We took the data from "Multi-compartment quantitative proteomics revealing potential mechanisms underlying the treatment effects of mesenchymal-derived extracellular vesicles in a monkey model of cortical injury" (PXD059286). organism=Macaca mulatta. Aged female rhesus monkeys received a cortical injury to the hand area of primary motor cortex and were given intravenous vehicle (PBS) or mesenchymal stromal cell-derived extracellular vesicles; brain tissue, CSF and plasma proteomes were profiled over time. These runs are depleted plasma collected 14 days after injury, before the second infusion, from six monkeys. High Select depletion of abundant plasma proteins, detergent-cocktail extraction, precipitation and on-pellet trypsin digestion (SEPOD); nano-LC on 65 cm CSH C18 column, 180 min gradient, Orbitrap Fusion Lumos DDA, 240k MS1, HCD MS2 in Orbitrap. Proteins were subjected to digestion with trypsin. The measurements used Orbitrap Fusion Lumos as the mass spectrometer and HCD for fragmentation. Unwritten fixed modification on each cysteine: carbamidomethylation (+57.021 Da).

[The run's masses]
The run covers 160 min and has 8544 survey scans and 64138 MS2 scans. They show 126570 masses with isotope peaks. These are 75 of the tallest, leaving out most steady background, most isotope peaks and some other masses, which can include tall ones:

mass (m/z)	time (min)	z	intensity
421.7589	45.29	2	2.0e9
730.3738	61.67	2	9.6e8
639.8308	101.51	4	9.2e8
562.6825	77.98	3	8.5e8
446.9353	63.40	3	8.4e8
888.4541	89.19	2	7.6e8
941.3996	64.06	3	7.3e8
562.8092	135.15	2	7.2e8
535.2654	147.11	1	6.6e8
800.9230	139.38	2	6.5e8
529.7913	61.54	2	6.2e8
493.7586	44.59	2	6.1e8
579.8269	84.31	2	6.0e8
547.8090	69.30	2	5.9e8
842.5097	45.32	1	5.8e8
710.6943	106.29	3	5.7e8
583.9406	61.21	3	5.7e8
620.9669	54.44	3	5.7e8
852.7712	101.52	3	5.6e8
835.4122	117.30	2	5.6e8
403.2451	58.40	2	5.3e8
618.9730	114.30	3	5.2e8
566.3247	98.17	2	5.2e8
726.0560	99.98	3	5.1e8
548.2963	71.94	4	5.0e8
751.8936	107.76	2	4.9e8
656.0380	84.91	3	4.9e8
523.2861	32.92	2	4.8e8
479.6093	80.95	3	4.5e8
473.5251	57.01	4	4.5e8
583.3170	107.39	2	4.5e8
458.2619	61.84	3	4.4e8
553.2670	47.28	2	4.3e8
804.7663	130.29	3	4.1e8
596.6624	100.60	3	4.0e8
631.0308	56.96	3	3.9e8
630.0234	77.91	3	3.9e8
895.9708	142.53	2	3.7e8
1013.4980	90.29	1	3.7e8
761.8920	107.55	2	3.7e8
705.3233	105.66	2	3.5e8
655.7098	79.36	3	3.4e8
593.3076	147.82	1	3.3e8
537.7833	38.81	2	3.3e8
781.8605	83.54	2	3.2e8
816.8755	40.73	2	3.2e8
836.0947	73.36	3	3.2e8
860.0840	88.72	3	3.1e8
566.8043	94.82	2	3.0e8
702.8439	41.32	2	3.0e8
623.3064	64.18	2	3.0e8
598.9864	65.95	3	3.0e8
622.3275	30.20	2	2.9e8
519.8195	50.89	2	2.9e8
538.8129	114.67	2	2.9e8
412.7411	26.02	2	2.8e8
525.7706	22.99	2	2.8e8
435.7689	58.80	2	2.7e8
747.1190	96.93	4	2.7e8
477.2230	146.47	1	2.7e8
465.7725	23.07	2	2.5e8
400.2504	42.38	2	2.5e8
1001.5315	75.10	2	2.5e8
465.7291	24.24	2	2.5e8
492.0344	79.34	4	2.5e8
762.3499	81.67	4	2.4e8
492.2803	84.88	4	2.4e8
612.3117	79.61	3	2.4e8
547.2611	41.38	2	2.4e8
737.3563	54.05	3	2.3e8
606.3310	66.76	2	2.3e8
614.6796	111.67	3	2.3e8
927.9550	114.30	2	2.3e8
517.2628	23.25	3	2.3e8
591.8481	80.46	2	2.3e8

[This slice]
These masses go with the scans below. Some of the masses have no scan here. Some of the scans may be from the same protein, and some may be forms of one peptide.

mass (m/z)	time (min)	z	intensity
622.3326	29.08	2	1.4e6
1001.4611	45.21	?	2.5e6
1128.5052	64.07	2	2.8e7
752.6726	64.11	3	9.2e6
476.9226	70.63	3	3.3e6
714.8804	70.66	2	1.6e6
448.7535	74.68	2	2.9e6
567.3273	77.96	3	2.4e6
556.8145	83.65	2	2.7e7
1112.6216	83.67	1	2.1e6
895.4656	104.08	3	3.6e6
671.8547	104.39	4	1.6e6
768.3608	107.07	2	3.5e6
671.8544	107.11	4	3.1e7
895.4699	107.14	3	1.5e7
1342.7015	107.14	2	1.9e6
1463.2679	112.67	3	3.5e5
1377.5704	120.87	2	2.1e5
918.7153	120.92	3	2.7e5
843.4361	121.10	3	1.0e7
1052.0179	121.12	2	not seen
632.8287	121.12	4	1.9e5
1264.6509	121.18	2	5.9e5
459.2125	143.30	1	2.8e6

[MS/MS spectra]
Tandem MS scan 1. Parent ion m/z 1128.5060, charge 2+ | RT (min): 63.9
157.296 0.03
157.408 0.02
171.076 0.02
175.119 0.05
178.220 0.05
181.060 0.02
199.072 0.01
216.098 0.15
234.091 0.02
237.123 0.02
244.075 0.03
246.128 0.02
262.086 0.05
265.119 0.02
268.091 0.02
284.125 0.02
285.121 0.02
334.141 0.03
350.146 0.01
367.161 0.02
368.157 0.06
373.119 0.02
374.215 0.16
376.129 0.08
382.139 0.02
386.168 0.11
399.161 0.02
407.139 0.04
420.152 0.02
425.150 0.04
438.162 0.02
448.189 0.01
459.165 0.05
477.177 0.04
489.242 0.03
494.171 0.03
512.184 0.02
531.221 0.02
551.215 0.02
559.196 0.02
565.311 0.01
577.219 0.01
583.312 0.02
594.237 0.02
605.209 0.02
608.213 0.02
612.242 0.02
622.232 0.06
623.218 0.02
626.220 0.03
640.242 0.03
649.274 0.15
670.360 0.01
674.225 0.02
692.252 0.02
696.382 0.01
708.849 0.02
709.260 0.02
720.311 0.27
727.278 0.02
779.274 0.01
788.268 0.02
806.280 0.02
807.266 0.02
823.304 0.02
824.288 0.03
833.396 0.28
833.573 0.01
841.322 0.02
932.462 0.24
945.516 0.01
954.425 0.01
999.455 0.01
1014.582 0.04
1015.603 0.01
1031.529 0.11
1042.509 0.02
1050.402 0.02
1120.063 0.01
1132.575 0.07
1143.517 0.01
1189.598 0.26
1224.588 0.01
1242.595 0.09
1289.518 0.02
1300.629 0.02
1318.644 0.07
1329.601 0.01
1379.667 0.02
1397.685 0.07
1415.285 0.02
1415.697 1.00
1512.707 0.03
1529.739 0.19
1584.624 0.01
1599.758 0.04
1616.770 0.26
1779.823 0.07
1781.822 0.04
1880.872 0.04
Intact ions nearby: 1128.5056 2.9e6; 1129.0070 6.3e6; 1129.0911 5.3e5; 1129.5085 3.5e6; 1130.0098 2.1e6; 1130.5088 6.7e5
Proposed peptide: SQCTYSNPEGTVVLACDQAR
ID confidence: 0.99
Ions assigned:
y13: 1415.697
y7: 833.396
y6: 720.311
y15: 1616.770
y11: 1189.598
y8: 932.462
y14: 1529.739
y3: 374.215
y5: 649.274
b2: 216.098
y9: 1031.529
b3: 376.129
y10: 1132.575
y13-H2O: 1397.685
y16: 1779.823
y12: 1318.644
b5-H2O: 622.232
y1: 175.119
int. CT: 262.086
b4-H2O: 459.165
b4: 477.177
int. CTY-H2O: 407.139
int. CTY: 425.150
y15-NH3: 1599.758
y17: 1880.872
y4: 489.242
y14-NH3: 1512.707
b7-NH3: 824.288
int. CT-H2O: 244.075
b5: 640.242
int. PEGTVV: 583.312
y12-H2O: 1300.629
a5: 612.242
int. TY: 265.119
b7-H2O: 823.304
int. CTYS: 512.184
b6-H2O: 709.260
int. PEG: 284.125
b5-NH3: 623.218
int. CT-CO: 234.091
int. TY-CO: 237.123
b6: 727.278
b7: 841.322
b2-NH3: 199.072

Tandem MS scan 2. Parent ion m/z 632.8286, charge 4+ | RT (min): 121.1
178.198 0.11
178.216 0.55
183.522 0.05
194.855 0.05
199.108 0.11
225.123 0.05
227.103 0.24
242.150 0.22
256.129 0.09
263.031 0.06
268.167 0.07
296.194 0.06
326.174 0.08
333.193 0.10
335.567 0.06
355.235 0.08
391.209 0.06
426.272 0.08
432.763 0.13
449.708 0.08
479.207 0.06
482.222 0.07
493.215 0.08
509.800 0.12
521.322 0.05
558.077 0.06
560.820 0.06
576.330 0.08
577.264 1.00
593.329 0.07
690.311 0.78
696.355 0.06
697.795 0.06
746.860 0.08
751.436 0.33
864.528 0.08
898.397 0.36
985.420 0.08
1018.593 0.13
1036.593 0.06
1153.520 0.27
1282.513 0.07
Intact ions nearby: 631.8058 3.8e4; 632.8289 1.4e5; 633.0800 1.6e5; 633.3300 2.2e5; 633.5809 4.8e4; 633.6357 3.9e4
Proposed peptide: IQLAPDILATLPEPASPGHQSCGR
ID confidence: 0.90
Ions assigned:
y11²⁺: 577.264
y13²⁺: 690.311
y8: 898.397
b7: 751.436
y11: 1153.520
int. PE: 227.103
b2: 242.150
b10-H2O: 1018.593
int. PE-CO: 199.108
int. PAS: 256.129
y9²⁺: 493.215
b8: 864.528
b3: 355.235
int. PDI: 326.174
b4: 426.272
y14²⁺: 746.860
y9: 985.420
y4: 479.207
b2-NH3: 225.123

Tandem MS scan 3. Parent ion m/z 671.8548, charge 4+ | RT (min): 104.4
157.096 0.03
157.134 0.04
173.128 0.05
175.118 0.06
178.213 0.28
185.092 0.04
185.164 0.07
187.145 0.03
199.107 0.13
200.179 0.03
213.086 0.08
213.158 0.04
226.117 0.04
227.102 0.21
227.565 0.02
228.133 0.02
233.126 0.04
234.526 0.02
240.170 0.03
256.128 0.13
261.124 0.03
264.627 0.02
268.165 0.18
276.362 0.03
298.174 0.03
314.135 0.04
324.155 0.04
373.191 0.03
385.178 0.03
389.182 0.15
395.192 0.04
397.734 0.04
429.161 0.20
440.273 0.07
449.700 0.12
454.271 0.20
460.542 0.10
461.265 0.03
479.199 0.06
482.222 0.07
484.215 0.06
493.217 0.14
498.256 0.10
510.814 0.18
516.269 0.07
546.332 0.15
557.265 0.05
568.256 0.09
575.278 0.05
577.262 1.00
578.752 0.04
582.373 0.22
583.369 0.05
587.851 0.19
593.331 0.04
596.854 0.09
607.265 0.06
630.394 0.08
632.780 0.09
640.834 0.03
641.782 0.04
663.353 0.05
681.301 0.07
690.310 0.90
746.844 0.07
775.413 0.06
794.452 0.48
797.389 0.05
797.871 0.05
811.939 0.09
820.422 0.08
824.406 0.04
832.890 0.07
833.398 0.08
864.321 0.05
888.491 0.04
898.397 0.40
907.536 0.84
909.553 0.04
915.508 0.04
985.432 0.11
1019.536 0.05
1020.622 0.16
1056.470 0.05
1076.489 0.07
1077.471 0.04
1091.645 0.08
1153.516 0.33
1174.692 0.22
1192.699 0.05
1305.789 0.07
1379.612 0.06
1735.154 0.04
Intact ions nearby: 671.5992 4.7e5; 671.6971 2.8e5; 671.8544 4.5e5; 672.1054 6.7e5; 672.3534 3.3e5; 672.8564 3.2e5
Compared with scan 2, this peptide measures about 156.10 Da heavier. The peaks in common include that scan's y4, y8, y9, y9²⁺, y11, y11²⁺, y13²⁺ and y14²⁺. Shifted by that mass: that scan's b4 to 582.373 (b5 here), b7 to 907.536 (b8 here), b8 to 1020.622 (b9 here).
Proposed peptide: RIQLAPDILATLPEPASPGHQSCGR
ID confidence: 0.99
Ions assigned:
y11²⁺: 577.262
y13²⁺: 690.310
b8: 907.536
b7: 794.452
y8: 898.397
y11: 1153.516
b11-H2O: 1174.692
b5: 582.373
int. PE: 227.102
b8²⁺: 454.271
b11-H2O²⁺: 587.851
b9²⁺: 510.814
b9: 1020.622
b10²⁺: 546.332
y9²⁺: 493.217
int. PAS: 256.128
int. PE-CO: 199.107
y8²⁺: 449.700
y9: 985.432
y13³⁺: 460.542
y11-H2O²⁺: 568.256
b11²⁺: 596.854
y12-H2O²⁺: 632.780
int. PD: 213.086
b10: 1091.645
y16²⁺ isotope: 833.398
int. PEPAS: 482.222
y13-H2O²⁺: 681.301
b12: 1305.789
y14²⁺: 746.844
y16²⁺: 832.890
y5: 607.265
y13: 1379.612
y4: 479.199
y9-H2O²⁺: 484.215
y1: 175.118
b11: 1192.699
y10: 1056.470
int. PEP: 324.155
int. SP: 185.092
y12²⁺: 641.782
int. PEPA: 395.192
b7²⁺: 397.734
y11³⁺: 385.178
int. SP-CO: 157.096

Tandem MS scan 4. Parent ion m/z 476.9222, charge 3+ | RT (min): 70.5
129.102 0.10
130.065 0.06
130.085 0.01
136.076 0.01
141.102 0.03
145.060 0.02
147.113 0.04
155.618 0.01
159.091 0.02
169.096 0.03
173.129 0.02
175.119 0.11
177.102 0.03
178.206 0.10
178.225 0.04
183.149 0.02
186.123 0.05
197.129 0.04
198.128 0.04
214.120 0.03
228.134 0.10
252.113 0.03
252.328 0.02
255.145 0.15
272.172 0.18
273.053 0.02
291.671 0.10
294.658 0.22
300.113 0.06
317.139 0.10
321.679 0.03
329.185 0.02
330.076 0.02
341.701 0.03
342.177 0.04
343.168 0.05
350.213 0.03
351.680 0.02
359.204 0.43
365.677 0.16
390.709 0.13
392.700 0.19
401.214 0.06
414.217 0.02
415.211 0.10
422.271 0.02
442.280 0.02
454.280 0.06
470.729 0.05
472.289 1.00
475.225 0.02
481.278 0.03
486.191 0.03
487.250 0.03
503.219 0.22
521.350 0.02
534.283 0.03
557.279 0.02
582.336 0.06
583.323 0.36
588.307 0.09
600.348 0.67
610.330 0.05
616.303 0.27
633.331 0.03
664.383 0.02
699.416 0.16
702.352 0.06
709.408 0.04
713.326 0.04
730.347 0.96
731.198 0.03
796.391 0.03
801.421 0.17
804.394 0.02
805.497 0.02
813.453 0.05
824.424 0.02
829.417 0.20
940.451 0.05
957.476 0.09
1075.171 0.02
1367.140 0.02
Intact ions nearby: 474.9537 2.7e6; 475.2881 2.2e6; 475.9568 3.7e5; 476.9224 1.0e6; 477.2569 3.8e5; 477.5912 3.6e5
Proposed peptide: CRWLNVQLSPR
ID confidence: 0.99
Ions assigned:
y4: 472.289
b5: 730.347
y5: 600.348
y3: 359.204
y5-NH3: 583.323
b4: 616.303
b3: 503.219
b6: 829.417
y2: 272.172
a6: 801.421
b5²⁺: 365.677
y6: 699.416
y2-NH3: 255.145
y1: 175.119
y5-H2O²⁺: 291.671
b6²⁺: 415.211
b2: 317.139
y4-NH3²⁺: 228.134
a4: 588.307
b7: 957.476
a5: 702.352
b2-NH3: 300.113
y5-H2O: 582.336
y4-H2O: 454.280
b7-NH3²⁺: 470.729
y7: 813.453
int. NV-CO: 186.123
b7-NH3: 940.451
b5-NH3: 713.326
y3-NH3: 342.177
int. NV: 214.120
b3²⁺: 252.113
y6-NH3²⁺: 341.701
b3-NH3: 486.191
y6²⁺: 350.213
imm. W: 159.091
a3: 475.225
int. WLN: 414.217

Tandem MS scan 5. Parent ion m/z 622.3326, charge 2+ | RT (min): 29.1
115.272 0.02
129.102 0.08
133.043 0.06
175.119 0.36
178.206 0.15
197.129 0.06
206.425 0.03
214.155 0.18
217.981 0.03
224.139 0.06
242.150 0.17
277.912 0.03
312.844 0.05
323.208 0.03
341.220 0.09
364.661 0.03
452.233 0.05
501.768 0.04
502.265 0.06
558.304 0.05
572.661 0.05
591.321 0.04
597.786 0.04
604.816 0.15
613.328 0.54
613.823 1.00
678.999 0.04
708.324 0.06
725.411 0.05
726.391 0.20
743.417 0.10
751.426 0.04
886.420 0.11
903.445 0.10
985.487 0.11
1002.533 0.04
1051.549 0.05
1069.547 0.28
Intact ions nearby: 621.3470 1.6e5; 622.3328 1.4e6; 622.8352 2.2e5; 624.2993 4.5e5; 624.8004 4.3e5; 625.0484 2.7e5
Proposed peptide: QLVCPVTRDR
ID confidence: 0.98
Ions assigned:
prec-NH3²⁺: 613.823
prec-H2O²⁺: 613.328
y1: 175.119
b9: 1069.547
y6-NH3: 726.391
a2: 214.155
b2: 242.150
y8-NH3: 985.487
y7-NH3: 886.420
y7: 903.445
y6: 743.417
b3: 341.220
int. PV: 197.129
b2-H2O: 224.139
imm. C(cam): 133.043
y7²⁺: 452.233
y9²⁺: 558.304
y6-H2O: 725.411
b9-H2O: 1051.549
y8²⁺: 501.768
y8: 1002.533
b3-H2O: 323.208

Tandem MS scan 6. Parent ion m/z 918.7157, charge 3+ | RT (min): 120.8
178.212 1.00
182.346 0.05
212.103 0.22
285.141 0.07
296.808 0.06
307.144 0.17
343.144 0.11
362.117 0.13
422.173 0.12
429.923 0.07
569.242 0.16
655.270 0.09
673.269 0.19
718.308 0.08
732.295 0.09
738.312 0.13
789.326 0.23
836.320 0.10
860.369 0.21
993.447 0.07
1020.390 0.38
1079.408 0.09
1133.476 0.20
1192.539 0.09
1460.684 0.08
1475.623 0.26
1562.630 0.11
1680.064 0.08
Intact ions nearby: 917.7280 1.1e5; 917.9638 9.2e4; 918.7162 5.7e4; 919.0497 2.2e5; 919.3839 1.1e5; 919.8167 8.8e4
Proposed peptide: CSNPDVYGADISPNMLCAGYFDCK
ID confidence: 0.99
Ions assigned:
y8: 1020.390
y12: 1475.623
y6: 789.326
int. NP: 212.103
y7: 860.369
y9: 1133.476
b6: 673.269
y2: 307.144
y4: 569.242
b3: 362.117
y12²⁺: 738.312
y3: 422.173
y13: 1562.630
int. PNM: 343.144
b7: 836.320
y5: 732.295
b10: 1079.408

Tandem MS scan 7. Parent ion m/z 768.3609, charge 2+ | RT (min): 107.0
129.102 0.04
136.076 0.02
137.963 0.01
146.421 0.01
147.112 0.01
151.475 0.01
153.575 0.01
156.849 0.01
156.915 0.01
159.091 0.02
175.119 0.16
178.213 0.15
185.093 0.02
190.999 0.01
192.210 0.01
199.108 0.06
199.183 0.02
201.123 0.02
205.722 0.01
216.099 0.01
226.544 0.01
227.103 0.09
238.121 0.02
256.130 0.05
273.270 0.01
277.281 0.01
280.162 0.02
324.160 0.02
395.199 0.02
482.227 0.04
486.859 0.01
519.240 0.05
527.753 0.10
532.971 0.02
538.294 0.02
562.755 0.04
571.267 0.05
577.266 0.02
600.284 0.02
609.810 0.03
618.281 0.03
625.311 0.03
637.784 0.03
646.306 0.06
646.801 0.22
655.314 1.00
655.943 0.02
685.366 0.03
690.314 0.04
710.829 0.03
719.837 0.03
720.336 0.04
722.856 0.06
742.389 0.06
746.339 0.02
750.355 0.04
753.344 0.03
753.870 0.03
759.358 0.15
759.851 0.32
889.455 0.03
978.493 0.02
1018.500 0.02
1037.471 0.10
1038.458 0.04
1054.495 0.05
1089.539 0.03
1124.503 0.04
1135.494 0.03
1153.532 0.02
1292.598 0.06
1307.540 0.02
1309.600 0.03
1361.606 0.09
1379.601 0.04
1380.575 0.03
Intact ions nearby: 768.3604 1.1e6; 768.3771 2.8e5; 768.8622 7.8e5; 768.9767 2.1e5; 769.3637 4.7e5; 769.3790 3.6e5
Proposed peptide: PEPASPGHQSCGRR
ID confidence: 0.85
Other candidates: another sequence or form 0.15
Ions assigned:
y12²⁺: 655.314
prec-NH3²⁺: 759.851
y12-NH3²⁺: 646.801
y1: 175.119
prec-H2O²⁺: 759.358
y9-NH3: 1037.471
y9²⁺: 527.753
b13: 1361.606
b2: 227.103
a2: 199.108
y12-H2O²⁺: 646.306
y12-NH3: 1292.598
y9: 1054.495
int. PAS: 256.130
y10²⁺: 571.267
y9-NH3²⁺: 519.240
y10-NH3²⁺: 562.755
y13²⁺ isotope: 720.336
y10-NH3: 1124.503
b5: 482.227
b7-H2O: 618.281
y13-H2O²⁺: 710.829
y13²⁺: 719.837
y6-NH3: 746.339
b3: 324.160
b4: 395.199
int. PAS-H2O: 238.121
int. SP: 185.093
int. QS: 216.099

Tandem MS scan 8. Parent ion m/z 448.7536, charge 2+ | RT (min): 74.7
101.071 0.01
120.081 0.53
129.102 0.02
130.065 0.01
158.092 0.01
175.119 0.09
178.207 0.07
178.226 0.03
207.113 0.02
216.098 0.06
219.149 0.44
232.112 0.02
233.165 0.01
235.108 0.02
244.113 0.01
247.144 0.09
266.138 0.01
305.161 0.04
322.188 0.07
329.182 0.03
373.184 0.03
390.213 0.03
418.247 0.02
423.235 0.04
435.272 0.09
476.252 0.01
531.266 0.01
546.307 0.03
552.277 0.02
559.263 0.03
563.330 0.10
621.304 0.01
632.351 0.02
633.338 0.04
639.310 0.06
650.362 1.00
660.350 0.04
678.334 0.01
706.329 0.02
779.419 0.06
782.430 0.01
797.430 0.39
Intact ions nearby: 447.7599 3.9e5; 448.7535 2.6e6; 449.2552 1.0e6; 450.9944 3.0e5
Proposed peptide: VFSQLFR
ID confidence: 0.99
Ions assigned:
y5: 650.362
imm. F: 120.081
a2: 219.149
y6: 797.430
y4: 563.330
b2: 247.144
y3: 435.272
y1: 175.119
y2: 322.188
y6-H2O: 779.419
int. SQ: 216.098
y5-NH3: 633.338
y2-NH3: 305.161
y4-NH3: 546.307
y6-H2O²⁺: 390.213
int. SQL: 329.182
y3-NH3: 418.247
y5-H2O: 632.351
int. FS-CO: 207.113
int. FS: 235.108
imm. Q: 101.071
y1-NH3: 158.092
int. FSQL: 476.252
Likely also present: TRDWFSETFR, charge 3, m/z 448.88; its peaks: b3 373.184, y3 423.235, y4 552.277, b4 559.263, y5 639.310, b5 706.329

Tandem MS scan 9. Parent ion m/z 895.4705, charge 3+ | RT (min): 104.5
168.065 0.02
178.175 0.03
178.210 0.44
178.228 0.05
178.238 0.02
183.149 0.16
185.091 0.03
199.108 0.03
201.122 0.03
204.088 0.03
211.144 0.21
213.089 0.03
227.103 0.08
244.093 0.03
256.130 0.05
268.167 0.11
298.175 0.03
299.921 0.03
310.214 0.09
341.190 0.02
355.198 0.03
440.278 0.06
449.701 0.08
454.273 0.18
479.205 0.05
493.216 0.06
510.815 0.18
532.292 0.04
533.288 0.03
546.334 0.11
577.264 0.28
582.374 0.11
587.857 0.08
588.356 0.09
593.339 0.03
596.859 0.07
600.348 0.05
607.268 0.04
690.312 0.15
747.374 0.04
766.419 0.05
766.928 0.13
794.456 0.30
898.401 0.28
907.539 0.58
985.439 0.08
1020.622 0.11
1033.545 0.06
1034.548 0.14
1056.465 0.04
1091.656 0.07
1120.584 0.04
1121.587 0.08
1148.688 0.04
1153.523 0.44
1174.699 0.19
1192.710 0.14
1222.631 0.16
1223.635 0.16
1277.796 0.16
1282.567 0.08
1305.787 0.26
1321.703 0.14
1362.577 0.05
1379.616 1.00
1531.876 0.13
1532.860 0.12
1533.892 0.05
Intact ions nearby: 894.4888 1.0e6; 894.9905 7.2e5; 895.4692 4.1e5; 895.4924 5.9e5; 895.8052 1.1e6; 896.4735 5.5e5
The same neutral mass as scan 3, in a different charge state and at about the same time. The peaks in common include scan 3's y8²⁺, y9, y9²⁺, y10, y11, y11²⁺, y13 and y13²⁺.
Proposed peptide: RIQLAPDILATLPEPASPGHQSCGR
ID confidence: 0.99
Ions assigned:
y13: 1379.616
b8: 907.539
y11: 1153.523
b7: 794.456
y11²⁺: 577.264
y8: 898.401
b12: 1305.787
int. LP: 211.144
b11-H2O: 1174.699
b8²⁺: 454.273
b9²⁺: 510.815
a12: 1277.796
int. LP-CO: 183.149
y13²⁺: 690.312
b11: 1192.710
b14: 1531.876
b5: 582.374
b9: 1020.622
b10²⁺: 546.334
b11-H2O²⁺ isotope: 588.356
b11-H2O²⁺: 587.857
int. PE: 227.103
y9: 985.439
y12: 1282.567
y8²⁺: 449.701
b11²⁺: 596.859
b10: 1091.656
y9²⁺: 493.216
int. PAS: 256.130
y13-NH3: 1362.577
y4: 479.205
y10: 1056.465
y5: 607.268
int. PE-CO: 199.108
int. PD: 213.089
int. SP: 185.091

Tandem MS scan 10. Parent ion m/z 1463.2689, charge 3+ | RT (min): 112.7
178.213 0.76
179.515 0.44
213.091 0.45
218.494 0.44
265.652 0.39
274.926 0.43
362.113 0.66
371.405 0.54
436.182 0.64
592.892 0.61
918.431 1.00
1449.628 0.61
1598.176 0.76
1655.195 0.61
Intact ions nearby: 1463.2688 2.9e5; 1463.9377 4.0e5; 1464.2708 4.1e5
Proposed peptide: CSNPDVYGADISPNMLCAGYFDCKSDACQGDSGGPLACEK selected as M+1
ID confidence: 0.60
Other candidates: another sequence or form 0.40
Ions assigned:
y9: 918.431
y29²⁺: 1598.176
b3: 362.113
y3: 436.182
y14: 1449.628

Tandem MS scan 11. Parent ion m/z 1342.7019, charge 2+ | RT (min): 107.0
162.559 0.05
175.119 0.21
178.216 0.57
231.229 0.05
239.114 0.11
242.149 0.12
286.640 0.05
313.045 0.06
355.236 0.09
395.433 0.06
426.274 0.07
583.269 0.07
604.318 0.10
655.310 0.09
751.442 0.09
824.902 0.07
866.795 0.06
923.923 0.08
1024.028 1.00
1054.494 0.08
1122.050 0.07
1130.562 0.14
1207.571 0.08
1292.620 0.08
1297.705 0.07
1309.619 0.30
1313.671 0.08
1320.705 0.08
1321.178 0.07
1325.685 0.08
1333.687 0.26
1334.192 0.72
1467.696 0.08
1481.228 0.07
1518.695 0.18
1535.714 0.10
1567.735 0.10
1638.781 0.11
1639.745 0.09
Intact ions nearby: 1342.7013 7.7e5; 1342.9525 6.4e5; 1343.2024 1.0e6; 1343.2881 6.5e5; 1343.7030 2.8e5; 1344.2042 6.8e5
Compared with scan 2, the neutral mass is about 156.10 Da heavier. Recurring here: scan 2's b2, b3, b4 and b7. Shifted by that mass, divided by the ion's charge: that scan's y8 to 1054.494 (y9 here), y11 to 1309.619 (y12 here), y11²⁺ to 655.310 (y12²⁺ here), y14²⁺ to 824.902 (y15²⁺ here).
Proposed peptide: IQLAPDILATLPEPASPGHQSCGRR
ID confidence: 0.90
Ions assigned:
y19²⁺: 1024.028
prec-NH3²⁺: 1334.192
y12: 1309.619
prec-H2O²⁺: 1333.687
y1: 175.119
y14-NH3: 1518.695
b2: 242.149
y14: 1535.714
y12²⁺: 655.310
b3: 355.236
b7: 751.442
y9: 1054.494
y15²⁺: 824.902
b4: 426.274

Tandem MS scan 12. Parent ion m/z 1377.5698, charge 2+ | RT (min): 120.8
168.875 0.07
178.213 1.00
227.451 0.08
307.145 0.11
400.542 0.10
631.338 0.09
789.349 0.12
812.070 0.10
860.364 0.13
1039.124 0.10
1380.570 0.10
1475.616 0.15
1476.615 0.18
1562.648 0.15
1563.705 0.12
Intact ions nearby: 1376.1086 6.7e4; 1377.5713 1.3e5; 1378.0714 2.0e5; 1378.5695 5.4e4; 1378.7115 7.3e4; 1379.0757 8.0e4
Same neutral mass as scan 6, at another charge and at about the same time. Shared peaks include that scan's y2, y7, y12 and y13.
Proposed peptide: CSNPDVYGADISPNMLCAGYFDCK
ID confidence: 0.60
Other candidates: another sequence or form 0.40
Ions assigned:
y12 isotope: 1476.615
y12: 1475.616
y13: 1562.648
y7: 860.364
y2: 307.145

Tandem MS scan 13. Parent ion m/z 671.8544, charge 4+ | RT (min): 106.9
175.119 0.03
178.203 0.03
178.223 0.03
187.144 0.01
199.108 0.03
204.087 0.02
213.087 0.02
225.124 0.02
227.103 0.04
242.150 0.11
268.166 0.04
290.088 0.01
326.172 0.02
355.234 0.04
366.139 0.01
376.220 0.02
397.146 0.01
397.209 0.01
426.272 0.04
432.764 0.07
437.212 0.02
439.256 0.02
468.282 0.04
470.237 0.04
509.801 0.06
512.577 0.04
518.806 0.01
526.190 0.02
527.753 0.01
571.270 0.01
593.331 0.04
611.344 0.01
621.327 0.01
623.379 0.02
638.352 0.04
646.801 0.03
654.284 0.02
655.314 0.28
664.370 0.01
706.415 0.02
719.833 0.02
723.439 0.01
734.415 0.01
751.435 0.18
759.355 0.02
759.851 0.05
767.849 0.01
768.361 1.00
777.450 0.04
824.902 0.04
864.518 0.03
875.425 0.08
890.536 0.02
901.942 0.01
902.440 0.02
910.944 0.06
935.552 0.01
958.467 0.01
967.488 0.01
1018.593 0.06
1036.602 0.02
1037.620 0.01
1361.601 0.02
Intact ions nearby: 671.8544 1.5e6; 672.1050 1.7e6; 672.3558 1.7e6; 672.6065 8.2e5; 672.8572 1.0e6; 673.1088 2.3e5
The same neutral mass as scan 11, at another charge and at about the same time. The peaks in common include that scan's b2, b3, b4, b7, y1, y12²⁺ and y15²⁺.
Proposed peptide: IQLAPDILATLPEPASPGHQSCGRR
ID confidence: 0.99
Ions assigned:
y14²⁺: 768.361
y12²⁺: 655.314
b7: 751.435
b2: 242.150
y16²⁺: 875.425
b10-H2O: 1018.593
y17²⁺: 910.944
y14-NH3²⁺: 759.851
y15²⁺: 824.902
int. PE: 227.103
b4: 426.272
y14³⁺: 512.577
b6: 638.352
b3: 355.234
y12-NH3²⁺: 646.801
int. PE-CO: 199.108
b8: 864.518
y1: 175.119
int. PDI: 326.172
y13²⁺: 719.833
y12³⁺: 437.212
y14-H2O²⁺: 759.355
b2-NH3: 225.124
y17-NH3²⁺: 902.440
int. PDIL: 439.256
int. PD: 213.087
b10: 1036.602
b9: 935.552
y17-H2O²⁺: 901.942
y10²⁺: 571.270
y9²⁺: 527.753
int. LAPD: 397.209
y18²⁺: 967.488
int. PDILAT: 611.344
b7-NH3: 734.415
b6-NH3: 621.327
a7: 723.439

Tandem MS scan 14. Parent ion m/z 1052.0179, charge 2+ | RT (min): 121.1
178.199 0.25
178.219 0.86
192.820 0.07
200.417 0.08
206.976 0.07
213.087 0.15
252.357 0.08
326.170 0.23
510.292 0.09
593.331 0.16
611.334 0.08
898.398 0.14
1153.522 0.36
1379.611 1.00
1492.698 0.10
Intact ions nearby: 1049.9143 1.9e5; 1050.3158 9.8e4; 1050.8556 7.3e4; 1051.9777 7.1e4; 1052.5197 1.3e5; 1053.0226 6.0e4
Against scan 2, this peptide measures about 425.26 Da lighter. The peaks in common include scan 2's y8 and y11. Moved by the same mass: that scan's b7 to 326.170 (b3 here).
Proposed peptide: PDILATLPEPASPGHQSCGR
ID confidence: 0.90
Ions assigned:
y13: 1379.611
y11: 1153.522
b3: 326.170
b6-H2O: 593.331
b2: 213.087
y8: 898.398
y14: 1492.698
b5: 510.292
b6: 611.334

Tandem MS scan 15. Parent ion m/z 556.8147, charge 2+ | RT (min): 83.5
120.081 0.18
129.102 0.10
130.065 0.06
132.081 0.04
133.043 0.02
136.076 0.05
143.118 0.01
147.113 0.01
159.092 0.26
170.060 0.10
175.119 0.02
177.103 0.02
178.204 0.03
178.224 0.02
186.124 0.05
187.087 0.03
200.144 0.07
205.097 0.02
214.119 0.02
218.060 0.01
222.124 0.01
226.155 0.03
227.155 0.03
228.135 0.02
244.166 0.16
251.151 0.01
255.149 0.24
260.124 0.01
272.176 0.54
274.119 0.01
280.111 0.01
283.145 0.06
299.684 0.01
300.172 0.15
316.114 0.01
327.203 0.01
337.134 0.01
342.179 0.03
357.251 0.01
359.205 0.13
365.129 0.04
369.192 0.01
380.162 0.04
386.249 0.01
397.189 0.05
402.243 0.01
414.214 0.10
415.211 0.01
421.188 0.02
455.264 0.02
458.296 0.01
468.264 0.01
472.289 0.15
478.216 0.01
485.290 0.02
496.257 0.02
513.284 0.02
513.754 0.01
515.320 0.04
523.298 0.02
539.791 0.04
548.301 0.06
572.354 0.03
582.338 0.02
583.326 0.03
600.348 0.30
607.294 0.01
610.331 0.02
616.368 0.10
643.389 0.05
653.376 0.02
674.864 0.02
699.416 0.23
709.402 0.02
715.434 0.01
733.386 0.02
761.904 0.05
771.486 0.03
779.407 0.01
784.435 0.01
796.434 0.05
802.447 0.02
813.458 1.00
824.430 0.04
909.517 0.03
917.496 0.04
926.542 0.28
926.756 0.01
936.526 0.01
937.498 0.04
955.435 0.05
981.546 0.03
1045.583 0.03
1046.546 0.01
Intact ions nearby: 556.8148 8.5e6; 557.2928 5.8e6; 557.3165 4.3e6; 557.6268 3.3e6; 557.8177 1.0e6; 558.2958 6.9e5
Compared with scan 4, this peptide measures about 316.13 Da lighter. The peaks in common include scan 4's y1, y2, y3, y4, y5, y6 and y7. Shifted by that mass: that scan's b4 to 300.172 (b2 here), b5 to 414.214 (b3 here), b6 to 513.284 (b4 here).
Proposed peptide: WLNVQLSPR
ID confidence: 0.99
Ions assigned:
y7: 813.458
y2: 272.176
y5: 600.348
y8: 926.542
imm. W: 159.092
y6: 699.416
b2: 300.172
y4: 472.289
y3: 359.205
b3: 414.214
prec-NH3²⁺: 548.301
b3-NH3: 397.189
y7-NH3: 796.434
int. NV-CO: 186.124
b7-NH3: 824.430
y8-NH3: 909.517
y3-NH3: 342.179
y5-NH3: 583.326
int. NV: 214.119
y4-NH3²⁺: 228.135
y1: 175.119
a4: 485.290
b4-NH3: 496.257
b4: 513.284
y5-H2O: 582.338
y4-NH3: 455.264
int. LNV: 327.203
Likely also present: FGCFLKDSVTGTLPK, charge 3, m/z 557.29; its peaks: y1 147.113, b2 205.097, y2 244.166, y3 357.251, b3 365.129, y4 458.296, y5 515.320, y6 616.368, y7 715.434, y9 917.496, b8 955.435

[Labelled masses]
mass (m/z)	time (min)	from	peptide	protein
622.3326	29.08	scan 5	QLVCPVTRDR	CPN2
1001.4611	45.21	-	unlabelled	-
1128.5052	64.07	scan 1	SQCTYSNPEGTVVLACDQAR	CPN2
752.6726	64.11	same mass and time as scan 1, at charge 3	SQCTYSNPEGTVVLACDQAR	CPN2
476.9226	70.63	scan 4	CRWLNVQLSPR	CPN2
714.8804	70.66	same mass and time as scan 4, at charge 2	CRWLNVQLSPR	CPN2
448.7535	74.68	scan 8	VFSQLFR	CPN2
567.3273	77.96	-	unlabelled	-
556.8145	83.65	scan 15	WLNVQLSPR	CPN2
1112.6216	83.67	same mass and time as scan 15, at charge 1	WLNVQLSPR	CPN2
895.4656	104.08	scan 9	RIQLAPDILATLPEPASPGHQSCGR	HGFAC
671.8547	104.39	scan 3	RIQLAPDILATLPEPASPGHQSCGR	HGFAC
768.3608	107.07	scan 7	PEPASPGHQSCGRR	HGFAC
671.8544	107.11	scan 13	IQLAPDILATLPEPASPGHQSCGRR	HGFAC
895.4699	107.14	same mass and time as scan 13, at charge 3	IQLAPDILATLPEPASPGHQSCGRR	HGFAC
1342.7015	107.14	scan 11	IQLAPDILATLPEPASPGHQSCGRR	HGFAC
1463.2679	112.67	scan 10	CSNPDVYGADISPNMLCAGYFDCKSDACQGDSGGPLACEK selected as M+1 (uncertain)	HGFAC, if the peptide is right
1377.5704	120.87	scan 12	CSNPDVYGADISPNMLCAGYFDCK (uncertain)	HGFAC, if the peptide is right
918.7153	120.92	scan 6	CSNPDVYGADISPNMLCAGYFDCK	HGFAC
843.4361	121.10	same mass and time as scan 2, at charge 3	IQLAPDILATLPEPASPGHQSCGR	HGFAC
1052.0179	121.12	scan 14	PDILATLPEPASPGHQSCGR	HGFAC
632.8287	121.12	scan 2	IQLAPDILATLPEPASPGHQSCGR	HGFAC
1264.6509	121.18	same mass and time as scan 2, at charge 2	IQLAPDILATLPEPASPGHQSCGR	HGFAC
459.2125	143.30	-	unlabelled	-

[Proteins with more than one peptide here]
- Scans 1, 4, 5, 8 and 15: 5 peptides of Carboxypeptidase N subunit 2 (CPN2, F7B749). These scans cover residues 236-242, 442-451 and 479-509 of its 545 residues.
- Scans 2, 3, 6, 7, 9, 11, 13 and 14: 6 peptides of Hepatocyte growth factor activator serine protease (HGFAC, A0A5F7ZAV1). These scans cover residues 367-392 and 562-585 of its 650 residues. Scans 10 and 12 may belong here too.